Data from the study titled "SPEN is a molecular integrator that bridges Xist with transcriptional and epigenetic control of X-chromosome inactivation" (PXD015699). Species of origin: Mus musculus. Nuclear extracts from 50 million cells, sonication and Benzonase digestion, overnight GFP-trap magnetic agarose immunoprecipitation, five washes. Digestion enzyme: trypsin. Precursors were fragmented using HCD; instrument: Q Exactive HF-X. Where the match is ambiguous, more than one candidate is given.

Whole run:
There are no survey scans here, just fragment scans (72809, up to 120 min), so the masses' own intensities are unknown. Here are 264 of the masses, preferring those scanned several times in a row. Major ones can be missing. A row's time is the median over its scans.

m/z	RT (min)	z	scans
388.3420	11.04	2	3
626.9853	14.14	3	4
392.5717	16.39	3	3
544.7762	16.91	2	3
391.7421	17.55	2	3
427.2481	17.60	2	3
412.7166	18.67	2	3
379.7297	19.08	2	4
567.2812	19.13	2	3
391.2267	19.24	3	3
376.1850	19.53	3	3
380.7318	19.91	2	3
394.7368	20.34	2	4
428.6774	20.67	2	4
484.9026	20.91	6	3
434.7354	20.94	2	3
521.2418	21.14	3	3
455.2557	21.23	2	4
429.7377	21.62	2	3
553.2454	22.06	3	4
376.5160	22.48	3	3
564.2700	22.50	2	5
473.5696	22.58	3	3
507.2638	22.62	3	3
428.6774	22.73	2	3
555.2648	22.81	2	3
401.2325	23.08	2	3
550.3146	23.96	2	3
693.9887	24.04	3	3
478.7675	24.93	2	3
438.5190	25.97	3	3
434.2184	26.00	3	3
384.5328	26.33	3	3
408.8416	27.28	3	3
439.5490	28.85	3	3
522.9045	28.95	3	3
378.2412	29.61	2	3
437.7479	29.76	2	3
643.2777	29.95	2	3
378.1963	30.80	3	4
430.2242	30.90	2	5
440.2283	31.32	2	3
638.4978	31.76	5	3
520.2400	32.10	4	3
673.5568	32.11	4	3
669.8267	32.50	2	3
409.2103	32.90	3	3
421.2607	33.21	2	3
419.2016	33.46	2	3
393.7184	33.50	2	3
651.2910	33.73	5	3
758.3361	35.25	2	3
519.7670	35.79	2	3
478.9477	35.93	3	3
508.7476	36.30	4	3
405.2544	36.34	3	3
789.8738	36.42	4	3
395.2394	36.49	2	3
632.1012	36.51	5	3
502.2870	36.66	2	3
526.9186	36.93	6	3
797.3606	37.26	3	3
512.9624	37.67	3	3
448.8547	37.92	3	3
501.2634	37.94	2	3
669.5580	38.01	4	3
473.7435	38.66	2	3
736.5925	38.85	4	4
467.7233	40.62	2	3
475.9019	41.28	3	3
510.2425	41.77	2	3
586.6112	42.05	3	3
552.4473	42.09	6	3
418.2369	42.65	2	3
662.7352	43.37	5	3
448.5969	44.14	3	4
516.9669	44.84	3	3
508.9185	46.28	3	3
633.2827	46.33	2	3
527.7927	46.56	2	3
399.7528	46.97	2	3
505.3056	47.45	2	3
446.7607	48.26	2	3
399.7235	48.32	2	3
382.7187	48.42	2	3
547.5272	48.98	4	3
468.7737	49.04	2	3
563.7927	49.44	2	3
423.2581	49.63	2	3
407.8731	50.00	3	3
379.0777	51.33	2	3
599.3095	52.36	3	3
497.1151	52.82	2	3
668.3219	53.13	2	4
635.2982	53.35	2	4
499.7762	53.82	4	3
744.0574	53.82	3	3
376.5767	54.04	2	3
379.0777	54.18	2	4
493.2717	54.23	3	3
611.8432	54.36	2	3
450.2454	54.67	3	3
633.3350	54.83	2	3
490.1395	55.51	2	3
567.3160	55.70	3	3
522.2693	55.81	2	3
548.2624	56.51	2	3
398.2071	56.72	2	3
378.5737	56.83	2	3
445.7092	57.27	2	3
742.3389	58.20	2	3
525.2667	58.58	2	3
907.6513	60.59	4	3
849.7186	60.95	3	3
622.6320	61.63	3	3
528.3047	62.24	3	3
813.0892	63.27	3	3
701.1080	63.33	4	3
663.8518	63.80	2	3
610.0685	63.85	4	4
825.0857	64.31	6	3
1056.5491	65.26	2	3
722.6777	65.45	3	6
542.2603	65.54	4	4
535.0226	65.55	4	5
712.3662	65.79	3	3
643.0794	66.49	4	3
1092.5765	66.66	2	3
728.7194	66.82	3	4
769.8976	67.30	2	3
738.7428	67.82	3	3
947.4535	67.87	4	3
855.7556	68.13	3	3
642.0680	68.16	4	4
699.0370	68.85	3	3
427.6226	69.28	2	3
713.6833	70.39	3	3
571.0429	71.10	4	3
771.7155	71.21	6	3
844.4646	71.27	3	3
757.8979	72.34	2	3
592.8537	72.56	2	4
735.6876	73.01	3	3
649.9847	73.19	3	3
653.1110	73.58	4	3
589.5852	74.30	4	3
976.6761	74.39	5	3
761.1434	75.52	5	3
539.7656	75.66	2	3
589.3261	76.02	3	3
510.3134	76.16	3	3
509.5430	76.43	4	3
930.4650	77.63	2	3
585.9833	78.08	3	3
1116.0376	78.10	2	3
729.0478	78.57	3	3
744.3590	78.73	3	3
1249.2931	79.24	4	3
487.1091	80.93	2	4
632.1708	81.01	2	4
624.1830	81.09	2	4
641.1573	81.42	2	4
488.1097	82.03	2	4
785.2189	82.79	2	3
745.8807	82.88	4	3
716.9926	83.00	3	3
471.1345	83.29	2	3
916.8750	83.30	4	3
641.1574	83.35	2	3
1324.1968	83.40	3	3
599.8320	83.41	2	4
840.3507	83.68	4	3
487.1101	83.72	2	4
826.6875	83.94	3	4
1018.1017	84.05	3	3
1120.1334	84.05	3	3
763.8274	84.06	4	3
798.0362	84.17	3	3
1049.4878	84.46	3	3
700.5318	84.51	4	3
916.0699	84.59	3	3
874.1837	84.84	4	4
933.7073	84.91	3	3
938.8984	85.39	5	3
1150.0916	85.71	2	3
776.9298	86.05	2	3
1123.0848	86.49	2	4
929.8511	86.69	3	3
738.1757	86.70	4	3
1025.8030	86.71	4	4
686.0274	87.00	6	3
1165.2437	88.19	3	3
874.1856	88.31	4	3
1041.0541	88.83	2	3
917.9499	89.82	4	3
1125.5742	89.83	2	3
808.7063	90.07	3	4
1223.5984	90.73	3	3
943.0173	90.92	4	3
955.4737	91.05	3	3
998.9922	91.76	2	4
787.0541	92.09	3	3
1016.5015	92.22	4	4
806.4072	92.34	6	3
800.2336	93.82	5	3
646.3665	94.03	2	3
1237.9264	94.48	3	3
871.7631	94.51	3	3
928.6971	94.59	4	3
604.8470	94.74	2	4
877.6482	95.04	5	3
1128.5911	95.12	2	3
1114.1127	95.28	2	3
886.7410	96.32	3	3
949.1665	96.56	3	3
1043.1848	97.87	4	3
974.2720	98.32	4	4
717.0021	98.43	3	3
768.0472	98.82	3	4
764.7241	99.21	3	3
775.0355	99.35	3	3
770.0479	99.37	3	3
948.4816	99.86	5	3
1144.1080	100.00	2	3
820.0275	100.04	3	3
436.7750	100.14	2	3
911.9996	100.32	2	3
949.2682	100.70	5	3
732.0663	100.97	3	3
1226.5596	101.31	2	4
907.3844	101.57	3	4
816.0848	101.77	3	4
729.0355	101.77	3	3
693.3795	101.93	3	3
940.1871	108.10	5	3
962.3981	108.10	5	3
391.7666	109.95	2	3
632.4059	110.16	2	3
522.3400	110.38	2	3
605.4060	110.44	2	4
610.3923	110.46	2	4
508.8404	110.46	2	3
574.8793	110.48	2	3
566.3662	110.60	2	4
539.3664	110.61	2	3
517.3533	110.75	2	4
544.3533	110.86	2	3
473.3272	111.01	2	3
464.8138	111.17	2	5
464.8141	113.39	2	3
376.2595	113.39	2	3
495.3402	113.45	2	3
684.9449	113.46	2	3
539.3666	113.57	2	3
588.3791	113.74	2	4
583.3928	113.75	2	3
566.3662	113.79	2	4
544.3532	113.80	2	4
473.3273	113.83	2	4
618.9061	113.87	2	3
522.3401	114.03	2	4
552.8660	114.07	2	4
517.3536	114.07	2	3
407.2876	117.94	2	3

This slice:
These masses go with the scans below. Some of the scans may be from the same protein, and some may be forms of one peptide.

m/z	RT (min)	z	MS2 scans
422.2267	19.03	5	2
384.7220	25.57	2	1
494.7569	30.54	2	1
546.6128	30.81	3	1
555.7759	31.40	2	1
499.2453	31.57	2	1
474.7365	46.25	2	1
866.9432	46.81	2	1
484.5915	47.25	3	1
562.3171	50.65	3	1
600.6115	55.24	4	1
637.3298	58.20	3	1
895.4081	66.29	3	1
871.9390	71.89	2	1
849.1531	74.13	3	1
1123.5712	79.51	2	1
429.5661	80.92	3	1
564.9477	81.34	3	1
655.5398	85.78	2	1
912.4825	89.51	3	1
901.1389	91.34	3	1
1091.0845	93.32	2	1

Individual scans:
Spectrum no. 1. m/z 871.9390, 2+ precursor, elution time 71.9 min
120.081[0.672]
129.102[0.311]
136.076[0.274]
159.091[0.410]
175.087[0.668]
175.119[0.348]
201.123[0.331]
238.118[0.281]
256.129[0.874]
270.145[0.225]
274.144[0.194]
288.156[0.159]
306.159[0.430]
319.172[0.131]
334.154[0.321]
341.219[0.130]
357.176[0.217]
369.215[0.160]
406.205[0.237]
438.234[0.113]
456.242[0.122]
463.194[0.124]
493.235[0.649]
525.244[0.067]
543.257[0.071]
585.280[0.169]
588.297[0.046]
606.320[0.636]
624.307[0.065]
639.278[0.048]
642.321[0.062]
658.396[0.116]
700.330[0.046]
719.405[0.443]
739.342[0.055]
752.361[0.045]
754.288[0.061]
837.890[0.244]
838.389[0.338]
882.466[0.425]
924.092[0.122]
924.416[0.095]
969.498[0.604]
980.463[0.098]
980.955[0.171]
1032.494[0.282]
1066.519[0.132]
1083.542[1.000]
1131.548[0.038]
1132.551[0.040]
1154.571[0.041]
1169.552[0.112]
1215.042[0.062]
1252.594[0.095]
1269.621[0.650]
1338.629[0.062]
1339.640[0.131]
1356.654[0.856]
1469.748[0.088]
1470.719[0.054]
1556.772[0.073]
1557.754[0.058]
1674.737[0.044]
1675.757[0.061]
Hits: {"VSSLSWNSYILSSGSR": "99%"}
Protein: Cell division cycle protein 20 homolog (Cdc20, Q9JJ66)
Identified fragments: 136.076 immonium Y; 159.091 immonium W; 175.119 y1; 201.123 internal SL; 256.129 b3-H2O; 270.145 internal SSL-H2O; 288.156 internal SSL; 319.172 y3; 369.215 b4-H2O; 406.205 y4; 456.242 b5-H2O; 493.235 y5; 606.320 y6; 642.321 b6-H2O; 719.405 y7; 882.466 y8; 969.498 y9; 1066.519 y10-NH3; 1083.542 y10; 1252.594 y11-NH3; 1269.621 y11; 1339.640 y12-NH3; 1356.654 y12; 1469.748 y13; 1556.772 y14

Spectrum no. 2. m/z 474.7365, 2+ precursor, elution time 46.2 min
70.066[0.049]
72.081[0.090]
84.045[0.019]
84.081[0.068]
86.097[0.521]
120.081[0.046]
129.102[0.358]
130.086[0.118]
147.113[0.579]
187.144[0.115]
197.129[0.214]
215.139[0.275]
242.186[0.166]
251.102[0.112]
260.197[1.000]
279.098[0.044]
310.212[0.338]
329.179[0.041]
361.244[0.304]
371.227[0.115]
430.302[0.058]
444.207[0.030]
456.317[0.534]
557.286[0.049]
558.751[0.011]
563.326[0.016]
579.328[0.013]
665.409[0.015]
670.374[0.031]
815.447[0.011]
Hits: {"DYLIDGSR(+10.01)": "75%"}
Protein: Vinculin (Vcl, Q64727), if the peptide is right
Identified fragments: 86.097 immonium L/I; 251.102 a2; 279.098 b2; 329.179 y3; 444.207 y4; 557.286 y5; 670.374 y6

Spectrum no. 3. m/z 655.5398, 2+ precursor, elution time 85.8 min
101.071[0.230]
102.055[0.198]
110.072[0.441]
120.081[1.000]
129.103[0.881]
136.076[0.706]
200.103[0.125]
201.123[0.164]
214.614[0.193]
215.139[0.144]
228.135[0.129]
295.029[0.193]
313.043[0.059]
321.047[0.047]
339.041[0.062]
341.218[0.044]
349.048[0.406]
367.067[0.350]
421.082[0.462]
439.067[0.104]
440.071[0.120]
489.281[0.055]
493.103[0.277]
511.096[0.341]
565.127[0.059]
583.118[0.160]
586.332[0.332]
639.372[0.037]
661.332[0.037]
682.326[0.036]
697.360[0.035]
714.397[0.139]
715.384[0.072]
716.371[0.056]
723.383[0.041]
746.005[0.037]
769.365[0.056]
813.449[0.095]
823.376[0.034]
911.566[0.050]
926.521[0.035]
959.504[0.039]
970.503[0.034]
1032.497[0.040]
Hits: unidentified

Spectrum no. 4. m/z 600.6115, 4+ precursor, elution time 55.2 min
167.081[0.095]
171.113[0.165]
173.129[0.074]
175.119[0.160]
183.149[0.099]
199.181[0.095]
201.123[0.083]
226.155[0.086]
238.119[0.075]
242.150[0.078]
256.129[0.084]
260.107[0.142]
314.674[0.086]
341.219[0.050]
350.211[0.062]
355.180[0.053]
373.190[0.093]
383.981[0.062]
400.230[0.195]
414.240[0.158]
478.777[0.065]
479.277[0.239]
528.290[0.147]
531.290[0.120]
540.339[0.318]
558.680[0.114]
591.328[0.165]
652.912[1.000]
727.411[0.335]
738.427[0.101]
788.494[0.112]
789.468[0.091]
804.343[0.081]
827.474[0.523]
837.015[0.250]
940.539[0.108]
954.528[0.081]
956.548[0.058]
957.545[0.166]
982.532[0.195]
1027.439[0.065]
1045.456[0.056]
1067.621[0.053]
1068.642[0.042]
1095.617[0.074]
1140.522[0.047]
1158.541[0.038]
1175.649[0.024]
Hits: {"SSSRLPVPSAIPKPATRVPLIGR": "90%"}
Protein: Proline/serine-rich coiled-coil protein 1 (Psrc1, Q9D0P7)
Identified fragments: 171.113 internal IG; 175.119 y1; 226.155 internal PK; 238.119 internal PSA-H2O; 256.129 internal PSA; 314.674 b6++; 531.290 b5; 540.339 y10++; 652.912 y12++; 727.411 b7; 788.494 y15++; 837.015 y16++; 982.532 b10; 1067.621 a11; 1095.617 b11; 1175.649 b12-NH3

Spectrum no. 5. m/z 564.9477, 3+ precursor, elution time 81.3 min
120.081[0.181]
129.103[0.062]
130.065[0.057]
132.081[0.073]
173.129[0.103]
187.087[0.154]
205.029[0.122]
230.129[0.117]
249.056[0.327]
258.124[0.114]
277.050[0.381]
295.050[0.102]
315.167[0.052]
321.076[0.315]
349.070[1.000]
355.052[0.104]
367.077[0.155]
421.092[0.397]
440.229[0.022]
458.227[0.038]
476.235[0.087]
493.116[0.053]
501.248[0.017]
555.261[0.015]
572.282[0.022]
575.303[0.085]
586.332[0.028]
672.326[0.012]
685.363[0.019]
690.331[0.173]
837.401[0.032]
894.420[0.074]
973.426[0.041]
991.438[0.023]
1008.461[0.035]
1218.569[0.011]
Hits: {"AWSLNLNGFDVEEAK": "99%"}
Protein: Cell division cycle protein 20 homolog (Cdc20, Q9JJ66)
Identified fragments: 120.081 immonium F; 129.103 y1-H2O; 230.129 a2; 258.124 b2; 315.167 internal SLN; 440.229 b4-H2O; 458.227 y4-H2O; 476.235 y4; 501.248 internal WSLN; 555.261 b5-NH3; 572.282 b5; 575.303 y5; 672.326 y6-H2O; 685.363 b6; 690.331 y6; 837.401 y7; 894.420 y8; 991.438 y9-NH3; 1008.461 y9; 1218.569 y11-NH3

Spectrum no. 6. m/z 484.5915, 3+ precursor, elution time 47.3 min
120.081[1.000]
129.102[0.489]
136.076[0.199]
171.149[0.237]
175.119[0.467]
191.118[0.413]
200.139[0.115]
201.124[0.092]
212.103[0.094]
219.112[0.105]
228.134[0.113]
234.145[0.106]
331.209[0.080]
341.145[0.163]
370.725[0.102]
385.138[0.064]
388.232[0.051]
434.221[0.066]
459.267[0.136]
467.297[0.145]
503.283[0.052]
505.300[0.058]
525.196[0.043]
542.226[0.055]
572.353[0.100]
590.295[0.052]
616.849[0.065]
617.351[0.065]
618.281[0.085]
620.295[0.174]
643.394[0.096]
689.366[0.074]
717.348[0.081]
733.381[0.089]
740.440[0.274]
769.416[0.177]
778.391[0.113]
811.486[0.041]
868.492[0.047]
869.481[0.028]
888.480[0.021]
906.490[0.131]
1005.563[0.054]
Hits: {"SNPNEVAPALQGVR": "99%"}
Protein: Proline/serine-rich coiled-coil protein 1 (Psrc1, Q9D0P7)
Identified fragments: 175.119 y1; 331.209 y3; 341.145 internal PNE; 370.725 y7++; 459.267 y4; 525.196 b5-NH3; 542.226 b5; 572.353 y5; 616.849 y12-H2O++; 617.351 y12-H2O++ isotope; 643.394 y6; 740.440 y7; 811.486 y8
Likely co-fragmented peptide: AFNLVKDSATGLSK/3 at m/z 484.27, with 219.112 b2; 234.145 y2; 505.300 y5; 778.391 y8; 906.490 y9; 1005.563 y10

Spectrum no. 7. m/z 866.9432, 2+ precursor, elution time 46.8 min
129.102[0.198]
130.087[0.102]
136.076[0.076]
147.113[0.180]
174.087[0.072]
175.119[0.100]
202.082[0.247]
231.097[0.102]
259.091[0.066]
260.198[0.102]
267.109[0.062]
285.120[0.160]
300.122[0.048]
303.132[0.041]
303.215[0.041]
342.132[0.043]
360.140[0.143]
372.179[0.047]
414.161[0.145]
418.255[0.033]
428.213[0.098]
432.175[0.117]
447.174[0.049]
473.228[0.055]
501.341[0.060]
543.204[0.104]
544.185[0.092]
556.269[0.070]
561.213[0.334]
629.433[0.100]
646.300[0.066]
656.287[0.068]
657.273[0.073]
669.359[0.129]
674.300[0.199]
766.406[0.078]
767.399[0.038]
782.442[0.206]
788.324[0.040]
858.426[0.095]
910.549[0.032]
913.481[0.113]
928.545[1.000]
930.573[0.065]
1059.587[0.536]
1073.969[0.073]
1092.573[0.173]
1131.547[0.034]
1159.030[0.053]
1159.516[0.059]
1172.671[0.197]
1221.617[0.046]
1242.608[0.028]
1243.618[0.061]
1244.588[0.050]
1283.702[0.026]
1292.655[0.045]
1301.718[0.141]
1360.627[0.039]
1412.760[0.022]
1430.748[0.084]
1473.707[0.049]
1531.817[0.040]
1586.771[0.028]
Hits: {"NSTEEIMPSDKQLIK": "99%"}
Protein: PHD finger protein 14 (Phf14, Q9D4H9)
Identified fragments: 129.102 y1-H2O; 130.087 y1-NH3; 147.113 y1; 174.087 a2; 202.082 b2; 231.097 internal TE; 259.091 internal EE; 260.198 y2; 285.120 b3-H2O; 300.122 internal PSD; 303.132 b3; 342.132 internal TEE-H2O; 360.140 internal TEE; 372.179 internal EEI; 414.161 b4-H2O; 428.213 internal PSDK; 432.175 b4; 447.174 internal STEE; 473.228 internal TEEI; 501.341 y4; 543.204 b5-H2O; 544.185 b5-NH3; 556.269 internal PSDKQ; 561.213 b5; 629.433 y5; 656.287 b6-H2O; 657.273 b6-NH3; 669.359 internal PSDKQL; 674.300 b6; 766.406 y13++; 788.324 b7-NH3; 858.426 precursor-NH3++; 910.549 y8-H2O; 928.545 y8; 1059.587 y9; 1172.671 y10; 1283.702 y11-H2O; 1301.718 y11; 1360.627 b12; 1412.760 y12-H2O; 1430.748 y12; 1473.707 b13; 1531.817 y13; 1586.771 b14

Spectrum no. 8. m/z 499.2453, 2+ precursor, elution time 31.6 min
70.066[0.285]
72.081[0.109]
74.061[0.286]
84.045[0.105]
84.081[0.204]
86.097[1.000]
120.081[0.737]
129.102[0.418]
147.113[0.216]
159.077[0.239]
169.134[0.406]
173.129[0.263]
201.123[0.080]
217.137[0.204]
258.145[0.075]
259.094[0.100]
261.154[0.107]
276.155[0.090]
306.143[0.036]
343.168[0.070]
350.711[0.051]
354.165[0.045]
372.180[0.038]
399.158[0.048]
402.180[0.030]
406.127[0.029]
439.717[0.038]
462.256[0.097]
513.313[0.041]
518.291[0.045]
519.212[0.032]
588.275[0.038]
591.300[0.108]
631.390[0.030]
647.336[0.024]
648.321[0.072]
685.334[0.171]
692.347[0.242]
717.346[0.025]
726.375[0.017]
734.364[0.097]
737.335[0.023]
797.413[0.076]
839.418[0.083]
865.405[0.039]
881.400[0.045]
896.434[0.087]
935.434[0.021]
Hits: {"TGFTESVEK": "99%"}
Protein: Pericentriolar material 1 protein (Pcm1, Q9R0L6)
Identified fragments: 72.081 immonium V; 74.061 a1; 84.045 immonium E-H2O; 84.081 immonium K-NH3; 120.081 immonium F; 129.102 y1-H2O; 147.113 y1; 159.077 b2; 258.145 y2-H2O; 276.155 y2; 306.143 b3; 439.717 y8-H2O++; 462.256 y4; 591.300 y5; 692.347 y6; 839.418 y7; 896.434 y8
Likely co-fragmented peptide: LMEEIM(+15.99)SEKENK/3 at m/z 499.57, with 261.154 y2; 518.291 y4; 647.336 y5; 734.364 y6; 881.400 y7

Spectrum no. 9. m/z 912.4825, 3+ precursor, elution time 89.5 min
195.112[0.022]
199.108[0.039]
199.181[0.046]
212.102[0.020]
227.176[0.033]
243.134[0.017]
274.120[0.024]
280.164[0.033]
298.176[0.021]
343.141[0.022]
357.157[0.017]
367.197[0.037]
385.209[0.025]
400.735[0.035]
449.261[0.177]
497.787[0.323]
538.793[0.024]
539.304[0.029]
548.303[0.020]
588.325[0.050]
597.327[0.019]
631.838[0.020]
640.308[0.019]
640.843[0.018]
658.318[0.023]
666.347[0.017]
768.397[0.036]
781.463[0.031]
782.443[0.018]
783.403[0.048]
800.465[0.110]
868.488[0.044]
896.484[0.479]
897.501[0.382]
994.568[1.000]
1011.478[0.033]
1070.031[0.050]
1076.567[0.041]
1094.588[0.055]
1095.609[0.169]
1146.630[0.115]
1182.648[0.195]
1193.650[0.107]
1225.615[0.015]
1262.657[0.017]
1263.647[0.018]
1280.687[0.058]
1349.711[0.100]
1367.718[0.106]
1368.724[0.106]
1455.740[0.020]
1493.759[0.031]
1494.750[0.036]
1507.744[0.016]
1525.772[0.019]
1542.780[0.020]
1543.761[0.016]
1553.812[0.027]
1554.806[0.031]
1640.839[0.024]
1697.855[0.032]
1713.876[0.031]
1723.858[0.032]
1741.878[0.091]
Hits: {"DSPVRDLLPTVSSWSTPPPSSLAGLR": "90%"}
Protein: Proline/serine-rich coiled-coil protein 1 (Psrc1, Q9D0P7)
Identified fragments: 195.112 internal PP; 199.108 internal PT; 199.181 internal LL-CO; 227.176 internal LL; 274.120 internal SW; 280.164 internal PTV-H2O; 298.176 internal PTV; 385.209 internal PTVS; 400.735 y8++; 449.261 y9++; 497.787 y10++; 538.793 b10-H2O++; 539.304 y11-H2O++; 548.303 y11++; 588.325 b11-H2O++; 597.327 b11++; 631.838 b12-H2O++; 640.843 b12++; 658.318 internal PTVSSW; 768.397 b14-H2O++; 782.443 y8-H2O; 783.403 b7; 800.465 y8; 868.488 a8; 896.484 b8; 897.501 y9; 994.568 y10; 1076.567 b10-H2O; 1094.588 b10; 1095.609 y11; 1182.648 y12; 1193.650 b11; 1262.657 b12-H2O; 1263.647 b12-NH3; 1280.687 b12; 1349.711 b13-H2O; 1367.718 b13; 1368.724 y13; 1455.740 y14; 1525.772 y15-NH3; 1542.780 y15; 1553.812 b14; 1554.806 b14 isotope; 1640.839 b15; 1713.876 a16; 1723.858 b16-H2O; 1741.878 b16

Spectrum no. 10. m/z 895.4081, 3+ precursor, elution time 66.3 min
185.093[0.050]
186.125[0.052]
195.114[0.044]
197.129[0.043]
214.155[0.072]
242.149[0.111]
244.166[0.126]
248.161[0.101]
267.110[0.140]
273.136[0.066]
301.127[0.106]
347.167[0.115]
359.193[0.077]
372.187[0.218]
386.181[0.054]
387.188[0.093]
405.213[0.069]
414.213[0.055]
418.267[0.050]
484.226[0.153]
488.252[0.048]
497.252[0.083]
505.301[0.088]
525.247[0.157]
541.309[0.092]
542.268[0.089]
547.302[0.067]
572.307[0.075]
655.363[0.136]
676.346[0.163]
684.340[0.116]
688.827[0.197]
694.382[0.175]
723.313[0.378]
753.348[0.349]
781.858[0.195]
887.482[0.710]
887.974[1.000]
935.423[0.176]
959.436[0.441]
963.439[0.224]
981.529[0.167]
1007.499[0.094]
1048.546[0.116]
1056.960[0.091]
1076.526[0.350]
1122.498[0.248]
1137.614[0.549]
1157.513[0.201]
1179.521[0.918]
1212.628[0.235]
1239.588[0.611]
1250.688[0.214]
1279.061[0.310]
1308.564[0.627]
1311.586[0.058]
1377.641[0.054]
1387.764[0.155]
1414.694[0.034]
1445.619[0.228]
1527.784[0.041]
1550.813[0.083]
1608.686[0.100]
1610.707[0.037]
Hits: unknown

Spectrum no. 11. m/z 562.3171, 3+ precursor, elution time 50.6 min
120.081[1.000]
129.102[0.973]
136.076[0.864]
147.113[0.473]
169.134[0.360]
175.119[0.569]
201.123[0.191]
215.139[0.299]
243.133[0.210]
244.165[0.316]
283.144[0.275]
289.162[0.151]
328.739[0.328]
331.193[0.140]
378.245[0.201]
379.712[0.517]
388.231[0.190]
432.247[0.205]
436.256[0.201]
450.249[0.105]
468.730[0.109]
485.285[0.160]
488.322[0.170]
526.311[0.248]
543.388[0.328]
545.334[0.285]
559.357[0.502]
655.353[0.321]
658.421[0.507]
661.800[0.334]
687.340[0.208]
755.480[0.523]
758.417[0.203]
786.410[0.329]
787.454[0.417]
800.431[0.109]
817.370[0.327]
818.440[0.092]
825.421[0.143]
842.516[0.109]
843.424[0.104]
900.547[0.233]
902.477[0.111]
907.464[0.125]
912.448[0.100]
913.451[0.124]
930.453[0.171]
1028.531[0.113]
Hits: {"RQGLAETSSPVAISLR": "99%"}
Protein: Pericentriolar material 1 protein (Pcm1, Q9R0L6)
Identified fragments: 175.119 y1; 378.245 y7++; 488.322 y4; 526.311 b5; 559.357 y5; 655.353 b6; 658.421 y6; 755.480 y7; 825.421 b8-H2O; 842.516 y8; 843.424 b8; 902.477 a9; 912.448 b9-H2O; 913.451 b9-NH3; 930.453 b9

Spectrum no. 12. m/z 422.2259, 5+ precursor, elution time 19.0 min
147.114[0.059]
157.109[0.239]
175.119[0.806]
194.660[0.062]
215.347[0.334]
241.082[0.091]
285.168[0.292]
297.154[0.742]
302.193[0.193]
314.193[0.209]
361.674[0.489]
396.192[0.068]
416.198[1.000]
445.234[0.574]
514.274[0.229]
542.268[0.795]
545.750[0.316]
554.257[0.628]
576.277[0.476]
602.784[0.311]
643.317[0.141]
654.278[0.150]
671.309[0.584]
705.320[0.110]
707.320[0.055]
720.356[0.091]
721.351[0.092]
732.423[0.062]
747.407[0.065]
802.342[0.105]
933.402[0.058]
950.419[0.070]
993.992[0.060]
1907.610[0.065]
Hits: unassigned

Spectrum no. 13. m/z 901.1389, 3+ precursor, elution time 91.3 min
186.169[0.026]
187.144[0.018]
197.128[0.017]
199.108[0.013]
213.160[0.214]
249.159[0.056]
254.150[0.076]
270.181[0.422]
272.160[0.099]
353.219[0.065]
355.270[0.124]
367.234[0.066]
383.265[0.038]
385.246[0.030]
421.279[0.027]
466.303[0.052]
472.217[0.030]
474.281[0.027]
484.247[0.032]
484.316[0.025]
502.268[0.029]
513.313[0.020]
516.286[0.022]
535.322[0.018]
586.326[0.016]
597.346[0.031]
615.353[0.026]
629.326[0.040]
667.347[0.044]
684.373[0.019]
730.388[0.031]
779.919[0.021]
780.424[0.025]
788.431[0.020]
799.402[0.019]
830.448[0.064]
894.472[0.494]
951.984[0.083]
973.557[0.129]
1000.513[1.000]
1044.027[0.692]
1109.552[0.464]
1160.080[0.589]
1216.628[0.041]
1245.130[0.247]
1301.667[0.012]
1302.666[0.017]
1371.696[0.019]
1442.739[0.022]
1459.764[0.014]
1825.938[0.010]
Hits: {"VLGLTMSPDGATVASAAADETLRLWR": "99%"}
Protein: Cell division cycle protein 20 homolog (Cdc20, Q9JJ66)
Identified fragments: 213.160 b2; 254.150 internal GLT-H2O; 270.181 b3; 272.160 internal GLT; 355.270 a4; 383.265 b4; 385.246 internal LGLT; 466.303 b5-H2O; 474.281 y3; 484.316 b5; 597.346 b6-H2O; 615.353 b6; 684.373 b7-H2O; 730.388 y13++; 779.919 y14++; 780.424 y14++ isotope; 830.448 y15++; 894.472 y17++; 951.984 y18++; 973.557 y7; 1000.513 y19++; 1044.027 y20++; 1109.552 y21++; 1160.080 y22++; 1245.130 y24++; 1301.667 y25++; 1371.696 y12-NH3; 1442.739 y13-NH3; 1459.764 y13

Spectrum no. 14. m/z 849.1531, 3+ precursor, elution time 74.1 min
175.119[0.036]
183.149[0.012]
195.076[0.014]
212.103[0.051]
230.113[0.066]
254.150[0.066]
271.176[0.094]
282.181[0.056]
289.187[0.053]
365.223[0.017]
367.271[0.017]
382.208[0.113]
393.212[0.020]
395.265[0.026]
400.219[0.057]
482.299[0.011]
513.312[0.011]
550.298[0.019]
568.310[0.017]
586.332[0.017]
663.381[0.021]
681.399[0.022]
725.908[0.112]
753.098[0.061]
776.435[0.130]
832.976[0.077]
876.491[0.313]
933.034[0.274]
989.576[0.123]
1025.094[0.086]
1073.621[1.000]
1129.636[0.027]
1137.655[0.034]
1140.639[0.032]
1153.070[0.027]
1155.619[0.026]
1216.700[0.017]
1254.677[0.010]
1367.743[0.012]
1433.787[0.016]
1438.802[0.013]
Hits: {"LGTQPALLSITPGRPSGSSVLGPLAR": "99%"}
Protein: AT-rich interactive domain-containing protein 3B (Arid3b, Q9Z1N7)
Identified fragments: 175.119 y1; 212.103 internal TQ-H2O; 230.113 internal TQ; 254.150 b3-H2O; 282.181 internal PAL; 382.208 b4-H2O; 395.265 internal PALL; 400.219 b4; 482.299 internal PALLS; 513.312 y5; 550.298 b6-H2O; 568.310 b6; 663.381 b7-H2O; 681.399 b7; 725.908 y15++; 776.435 y16++; 832.976 y17++; 876.491 y18++; 933.034 y19++; 989.576 y20++; 1025.094 y21++; 1073.621 y22++; 1137.655 y23++; 1140.639 y12; 1433.787 y15-NH3

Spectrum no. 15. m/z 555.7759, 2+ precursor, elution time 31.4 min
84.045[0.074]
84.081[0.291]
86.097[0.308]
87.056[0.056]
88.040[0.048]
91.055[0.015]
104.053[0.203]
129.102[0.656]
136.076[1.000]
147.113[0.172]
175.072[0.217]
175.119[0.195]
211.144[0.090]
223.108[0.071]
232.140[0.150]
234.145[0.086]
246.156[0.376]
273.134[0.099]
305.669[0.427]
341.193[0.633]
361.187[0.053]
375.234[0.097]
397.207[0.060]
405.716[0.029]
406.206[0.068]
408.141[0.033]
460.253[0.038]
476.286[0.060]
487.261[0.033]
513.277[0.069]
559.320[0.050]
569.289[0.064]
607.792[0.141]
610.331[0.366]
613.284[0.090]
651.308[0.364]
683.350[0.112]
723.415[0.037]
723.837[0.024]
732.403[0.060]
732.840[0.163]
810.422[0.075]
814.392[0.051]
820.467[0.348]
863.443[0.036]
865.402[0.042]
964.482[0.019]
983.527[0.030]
Hits: {"NWNHVVDAR": "99%"}
Protein: SIN3-HDAC complex-associated factor (Sinhcaf, Q8C8M1)
Identified fragments: 87.056 a1; 88.040 immonium D; 175.119 y1; 246.156 y2; 273.134 a2; 361.187 y3; 397.207 y7-NH3++; 405.716 y7++; 460.253 y4; 559.320 y5; 651.308 b5; 810.422 y7; 865.402 b7
Likely co-fragmented peptide: KYPLPPPSGR/2 at m/z 556.32, with 232.140 y2; 513.277 y5; 610.331 y6; 723.415 y7; 820.467 y8; 983.527 y9

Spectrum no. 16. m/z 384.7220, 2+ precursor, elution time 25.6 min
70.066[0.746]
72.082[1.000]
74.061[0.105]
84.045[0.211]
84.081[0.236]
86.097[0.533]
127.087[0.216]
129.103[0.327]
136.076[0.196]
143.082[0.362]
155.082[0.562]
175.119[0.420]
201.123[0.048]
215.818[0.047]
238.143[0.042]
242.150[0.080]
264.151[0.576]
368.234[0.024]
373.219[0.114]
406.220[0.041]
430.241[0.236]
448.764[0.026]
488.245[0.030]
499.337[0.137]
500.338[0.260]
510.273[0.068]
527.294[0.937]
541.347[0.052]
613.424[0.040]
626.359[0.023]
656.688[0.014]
Hits: {"AAVPGPTR": "99%"}
Protein: Proline/serine-rich coiled-coil protein 1 (Psrc1, Q9D0P7)
Identified fragments: 70.066 immonium P; 72.082 immonium V; 74.061 immonium T; 127.087 internal PG-CO; 143.082 b2; 155.082 internal PG; 175.119 y1; 242.150 b3; 264.151 y5++; 373.219 y3; 430.241 y4; 510.273 y5-NH3; 527.294 y5; 626.359 y6

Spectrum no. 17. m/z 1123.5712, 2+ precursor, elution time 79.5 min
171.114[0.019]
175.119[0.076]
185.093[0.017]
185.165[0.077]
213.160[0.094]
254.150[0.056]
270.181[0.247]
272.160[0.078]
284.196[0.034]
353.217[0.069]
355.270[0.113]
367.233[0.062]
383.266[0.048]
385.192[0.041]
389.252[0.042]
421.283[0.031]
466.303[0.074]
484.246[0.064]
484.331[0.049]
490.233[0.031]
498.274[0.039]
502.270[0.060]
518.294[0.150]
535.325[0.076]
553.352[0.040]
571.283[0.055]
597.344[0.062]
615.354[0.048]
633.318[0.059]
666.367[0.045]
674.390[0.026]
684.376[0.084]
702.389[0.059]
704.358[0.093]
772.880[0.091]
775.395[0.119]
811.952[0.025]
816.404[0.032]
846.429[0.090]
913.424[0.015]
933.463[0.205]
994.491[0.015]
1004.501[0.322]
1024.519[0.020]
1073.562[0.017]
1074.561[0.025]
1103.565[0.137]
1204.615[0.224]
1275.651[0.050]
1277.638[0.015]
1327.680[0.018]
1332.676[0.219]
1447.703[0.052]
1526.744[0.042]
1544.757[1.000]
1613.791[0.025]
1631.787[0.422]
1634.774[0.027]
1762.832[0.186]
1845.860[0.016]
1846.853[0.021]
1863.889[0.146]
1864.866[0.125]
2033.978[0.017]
Compared with scan 13, the neutral mass is about 455.27 Da lighter. Recurring here: scan 13's b2, b3, b4 and b6. Shifted by that mass, divided by the ion's charge: scan 13's y7 to 518.294 (y4 here), y13 to 1004.501 (y10 here), y19++ to 772.880 (y16++ here), y20++ to 816.404 (y17++ here).
Hits: {"VLGLTMSPDGATVASAAADETLR": "99%"}
Protein: Cell division cycle protein 20 homolog (Cdc20, Q9JJ66)
Identified fragments: 171.114 internal LG; 175.119 y1; 185.093 internal SP; 185.165 a2; 213.160 b2; 254.150 internal GLT-H2O; 270.181 b3; 272.160 internal GLT; 284.196 internal LGL; 355.270 a4; 383.266 b4; 389.252 y3; 466.303 b5-H2O; 518.294 y4; 597.344 b6-H2O; 615.354 b6; 633.318 y5; 674.390 a7; 684.376 b7-H2O; 702.389 b7; 704.358 y6; 772.880 y16++; 775.395 y7; 816.404 y17++; 846.429 y8; 933.463 y9; 1004.501 y10; 1024.519 b11-H2O; 1103.565 y11; 1204.615 y12; 1275.651 y13; 1332.676 y14; 1447.703 y15; 1526.744 y16-H2O; 1544.757 y16; 1631.787 y17; 1762.832 y18; 1845.860 y19-H2O; 1846.853 y19-NH3; 1863.889 y19; 2033.978 y21

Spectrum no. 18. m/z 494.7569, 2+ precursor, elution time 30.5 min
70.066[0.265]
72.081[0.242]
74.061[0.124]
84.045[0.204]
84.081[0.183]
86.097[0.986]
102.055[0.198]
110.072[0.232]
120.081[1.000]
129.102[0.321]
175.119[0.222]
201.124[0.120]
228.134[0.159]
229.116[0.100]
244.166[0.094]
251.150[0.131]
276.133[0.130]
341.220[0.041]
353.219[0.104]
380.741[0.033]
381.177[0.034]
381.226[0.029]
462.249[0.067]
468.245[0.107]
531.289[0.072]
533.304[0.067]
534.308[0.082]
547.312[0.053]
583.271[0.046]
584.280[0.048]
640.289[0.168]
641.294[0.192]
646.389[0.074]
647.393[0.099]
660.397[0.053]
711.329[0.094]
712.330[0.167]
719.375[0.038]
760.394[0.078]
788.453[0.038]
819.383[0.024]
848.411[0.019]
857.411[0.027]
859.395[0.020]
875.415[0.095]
Hits: {"IDTQQLDR": "70%"}
Protein: Pericentriolar material 1 protein (Pcm1, Q9R0L6), if the peptide is right
Identified fragments: 74.061 immonium T; 84.045 immonium Q-NH3; 86.097 immonium L/I; 175.119 y1; 201.124 a2; 229.116 b2; 531.289 y4; 760.394 y6; 857.411 y7-H2O; 875.415 y7

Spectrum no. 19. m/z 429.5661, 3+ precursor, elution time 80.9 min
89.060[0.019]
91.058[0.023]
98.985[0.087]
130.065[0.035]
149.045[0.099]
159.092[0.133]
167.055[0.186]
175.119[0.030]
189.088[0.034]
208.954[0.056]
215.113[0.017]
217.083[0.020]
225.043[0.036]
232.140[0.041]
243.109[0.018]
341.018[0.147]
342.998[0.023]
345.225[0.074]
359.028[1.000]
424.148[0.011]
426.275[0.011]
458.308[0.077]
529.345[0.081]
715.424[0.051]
Hits: {"SEGQGIWALLGR": "99%"}
Protein: PHD finger protein 14 (Phf14, Q9D4H9)
Identified fragments: 159.092 immonium W; 175.119 y1; 189.088 a2; 215.113 y2-NH3; 217.083 b2; 232.140 y2; 243.109 internal GQG; 345.225 y3; 458.308 y4; 529.345 y5; 715.424 y6

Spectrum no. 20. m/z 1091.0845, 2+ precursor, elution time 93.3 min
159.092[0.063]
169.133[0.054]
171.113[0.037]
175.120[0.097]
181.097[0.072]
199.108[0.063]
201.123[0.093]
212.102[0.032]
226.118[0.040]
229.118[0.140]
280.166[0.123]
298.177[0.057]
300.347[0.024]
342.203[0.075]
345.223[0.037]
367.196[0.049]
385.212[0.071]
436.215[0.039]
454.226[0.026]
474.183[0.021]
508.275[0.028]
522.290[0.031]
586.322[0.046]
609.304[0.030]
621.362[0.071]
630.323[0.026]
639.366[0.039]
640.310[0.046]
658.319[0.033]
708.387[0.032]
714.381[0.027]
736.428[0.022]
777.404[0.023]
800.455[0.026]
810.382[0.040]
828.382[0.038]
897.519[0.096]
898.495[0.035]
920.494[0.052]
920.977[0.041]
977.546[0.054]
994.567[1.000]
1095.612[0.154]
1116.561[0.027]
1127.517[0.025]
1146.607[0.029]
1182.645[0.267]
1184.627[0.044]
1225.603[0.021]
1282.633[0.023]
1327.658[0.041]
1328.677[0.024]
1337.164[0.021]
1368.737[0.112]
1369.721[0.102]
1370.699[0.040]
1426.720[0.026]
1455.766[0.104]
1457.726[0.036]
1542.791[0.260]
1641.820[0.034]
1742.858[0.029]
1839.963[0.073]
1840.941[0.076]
Relative to scan 9, the neutral mass is about 554.27 Da lighter. Shared peaks include that scan's y8, y9, y10, y11, y12, y13, y14 and y15. Shifted by that mass: scan 9's b8 to 342.203 (b3 here), b11 to 639.366 (b6 here).
Hits: {"DLLPTVSSWSTPPPSSLAGLR": "99%"}
Protein: Proline/serine-rich coiled-coil protein 1 (Psrc1, Q9D0P7)
Identified fragments: 159.092 immonium W; 171.113 internal GL; 175.120 y1; 181.097 internal PT-H2O; 199.108 internal PT; 201.123 a2; 229.118 b2; 280.166 internal PTV-H2O; 298.177 internal PTV; 342.203 b3; 345.223 y3; 522.290 b5-H2O; 621.362 b6-H2O; 639.366 b6; 658.319 internal PTVSSW; 708.387 b7-H2O; 800.455 y8; 897.519 y9; 920.494 y18++; 977.546 y10-NH3; 994.567 y10; 1095.612 y11; 1182.645 y12; 1368.737 y13; 1455.766 y14; 1542.791 y15; 1839.963 y18

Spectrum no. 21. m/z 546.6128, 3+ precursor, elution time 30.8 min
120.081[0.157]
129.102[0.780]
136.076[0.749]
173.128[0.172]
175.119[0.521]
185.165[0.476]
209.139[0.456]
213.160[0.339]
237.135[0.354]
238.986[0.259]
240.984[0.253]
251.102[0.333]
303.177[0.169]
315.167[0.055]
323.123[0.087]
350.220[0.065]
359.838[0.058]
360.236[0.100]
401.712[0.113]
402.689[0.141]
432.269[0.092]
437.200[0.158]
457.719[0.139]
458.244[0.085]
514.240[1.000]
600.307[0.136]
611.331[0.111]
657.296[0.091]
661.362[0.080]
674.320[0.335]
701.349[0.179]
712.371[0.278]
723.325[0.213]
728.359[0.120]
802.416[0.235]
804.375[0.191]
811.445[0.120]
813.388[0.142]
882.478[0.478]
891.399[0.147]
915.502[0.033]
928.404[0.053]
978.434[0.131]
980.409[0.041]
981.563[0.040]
Hits: {"HVIEDEIKQNEQR": "99%"}
Protein: Adenomatous polyposis coli protein (Apc, Q61315)
Identified fragments: 175.119 y1; 209.139 a2; 237.135 b2; 303.177 y2; 350.220 b3; 401.712 y6++; 657.296 y5-NH3; 674.320 y5; 701.349 y11++; 723.325 b6; 802.416 y6; 915.502 y7

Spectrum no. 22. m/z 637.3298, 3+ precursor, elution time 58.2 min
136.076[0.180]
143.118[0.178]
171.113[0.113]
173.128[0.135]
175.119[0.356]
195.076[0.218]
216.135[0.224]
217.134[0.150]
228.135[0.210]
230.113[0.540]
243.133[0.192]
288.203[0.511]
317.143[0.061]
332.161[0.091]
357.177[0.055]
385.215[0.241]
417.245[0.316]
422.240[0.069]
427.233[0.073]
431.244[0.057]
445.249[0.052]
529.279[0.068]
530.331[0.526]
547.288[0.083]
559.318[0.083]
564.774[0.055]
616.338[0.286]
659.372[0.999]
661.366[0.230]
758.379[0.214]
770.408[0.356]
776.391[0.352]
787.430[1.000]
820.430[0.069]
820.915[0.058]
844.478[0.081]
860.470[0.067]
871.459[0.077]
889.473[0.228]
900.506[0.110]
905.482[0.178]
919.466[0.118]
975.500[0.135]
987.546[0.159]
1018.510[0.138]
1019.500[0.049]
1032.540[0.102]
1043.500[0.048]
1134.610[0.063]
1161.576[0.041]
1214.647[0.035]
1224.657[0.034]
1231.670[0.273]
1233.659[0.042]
Hits: no peptide assigned

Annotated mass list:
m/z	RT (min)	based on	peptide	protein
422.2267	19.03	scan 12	unassigned	-
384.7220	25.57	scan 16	AAVPGPTR	Psrc1
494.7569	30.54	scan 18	IDTQQLDR (uncertain)	Pcm1, if the peptide is right
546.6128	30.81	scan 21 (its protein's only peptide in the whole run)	HVIEDEIKQNEQR	Apc (rests on one peptide)
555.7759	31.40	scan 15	NWNHVVDAR	Sinhcaf
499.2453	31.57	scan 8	TGFTESVEK	Pcm1
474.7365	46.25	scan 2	DYLIDGSR(+10.01) (uncertain)	Vcl, if the peptide is right
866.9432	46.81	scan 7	NSTEEIMPSDKQLIK	Phf14
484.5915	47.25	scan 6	SNPNEVAPALQGVR	Psrc1
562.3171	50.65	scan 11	RQGLAETSSPVAISLR	Pcm1
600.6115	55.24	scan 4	SSSRLPVPSAIPKPATRVPLIGR	Psrc1
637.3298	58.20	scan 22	unassigned	-
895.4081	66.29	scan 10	unassigned	-
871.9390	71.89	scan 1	VSSLSWNSYILSSGSR	Cdc20
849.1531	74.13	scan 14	LGTQPALLSITPGRPSGSSVLGPLAR	Arid3b
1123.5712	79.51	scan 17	VLGLTMSPDGATVASAAADETLR	Cdc20
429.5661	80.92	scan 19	SEGQGIWALLGR	Phf14
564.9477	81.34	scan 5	AWSLNLNGFDVEEAK	Cdc20
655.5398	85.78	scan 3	unassigned	-
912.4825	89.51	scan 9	DSPVRDLLPTVSSWSTPPPSSLAGLR	Psrc1
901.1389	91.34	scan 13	VLGLTMSPDGATVASAAADETLRLWR	Cdc20
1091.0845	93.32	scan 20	DLLPTVSSWSTPPPSSLAGLR	Psrc1

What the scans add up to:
- Scans 1, 5, 13 and 17: 4 peptides of Cell division cycle protein 20 homolog (Cdc20, Q9JJ66). These scans cover residues 115-129, 271-286 and 446-471 of its 499 residues.
- Scans 4, 6, 9, 16 and 20: 5 peptides of Proline/serine-rich coiled-coil protein 1 (Psrc1, Q9D0P7). These scans cover residues 50-63, 123-148, 240-262 and 322-329 of its 329 residues.
- Scans 7 and 19: 2 peptides of PHD finger protein 14 (Phf14, Q9D4H9). These scans cover residues 83-97 and 670-681 of its 941 residues.
- Scans 8 and 11: 2 peptides of Pericentriolar material 1 protein (Pcm1, Q9R0L6). These scans cover residues 851-866 and 1223-1231 of its 2025 residues. Scan 18 may belong here too.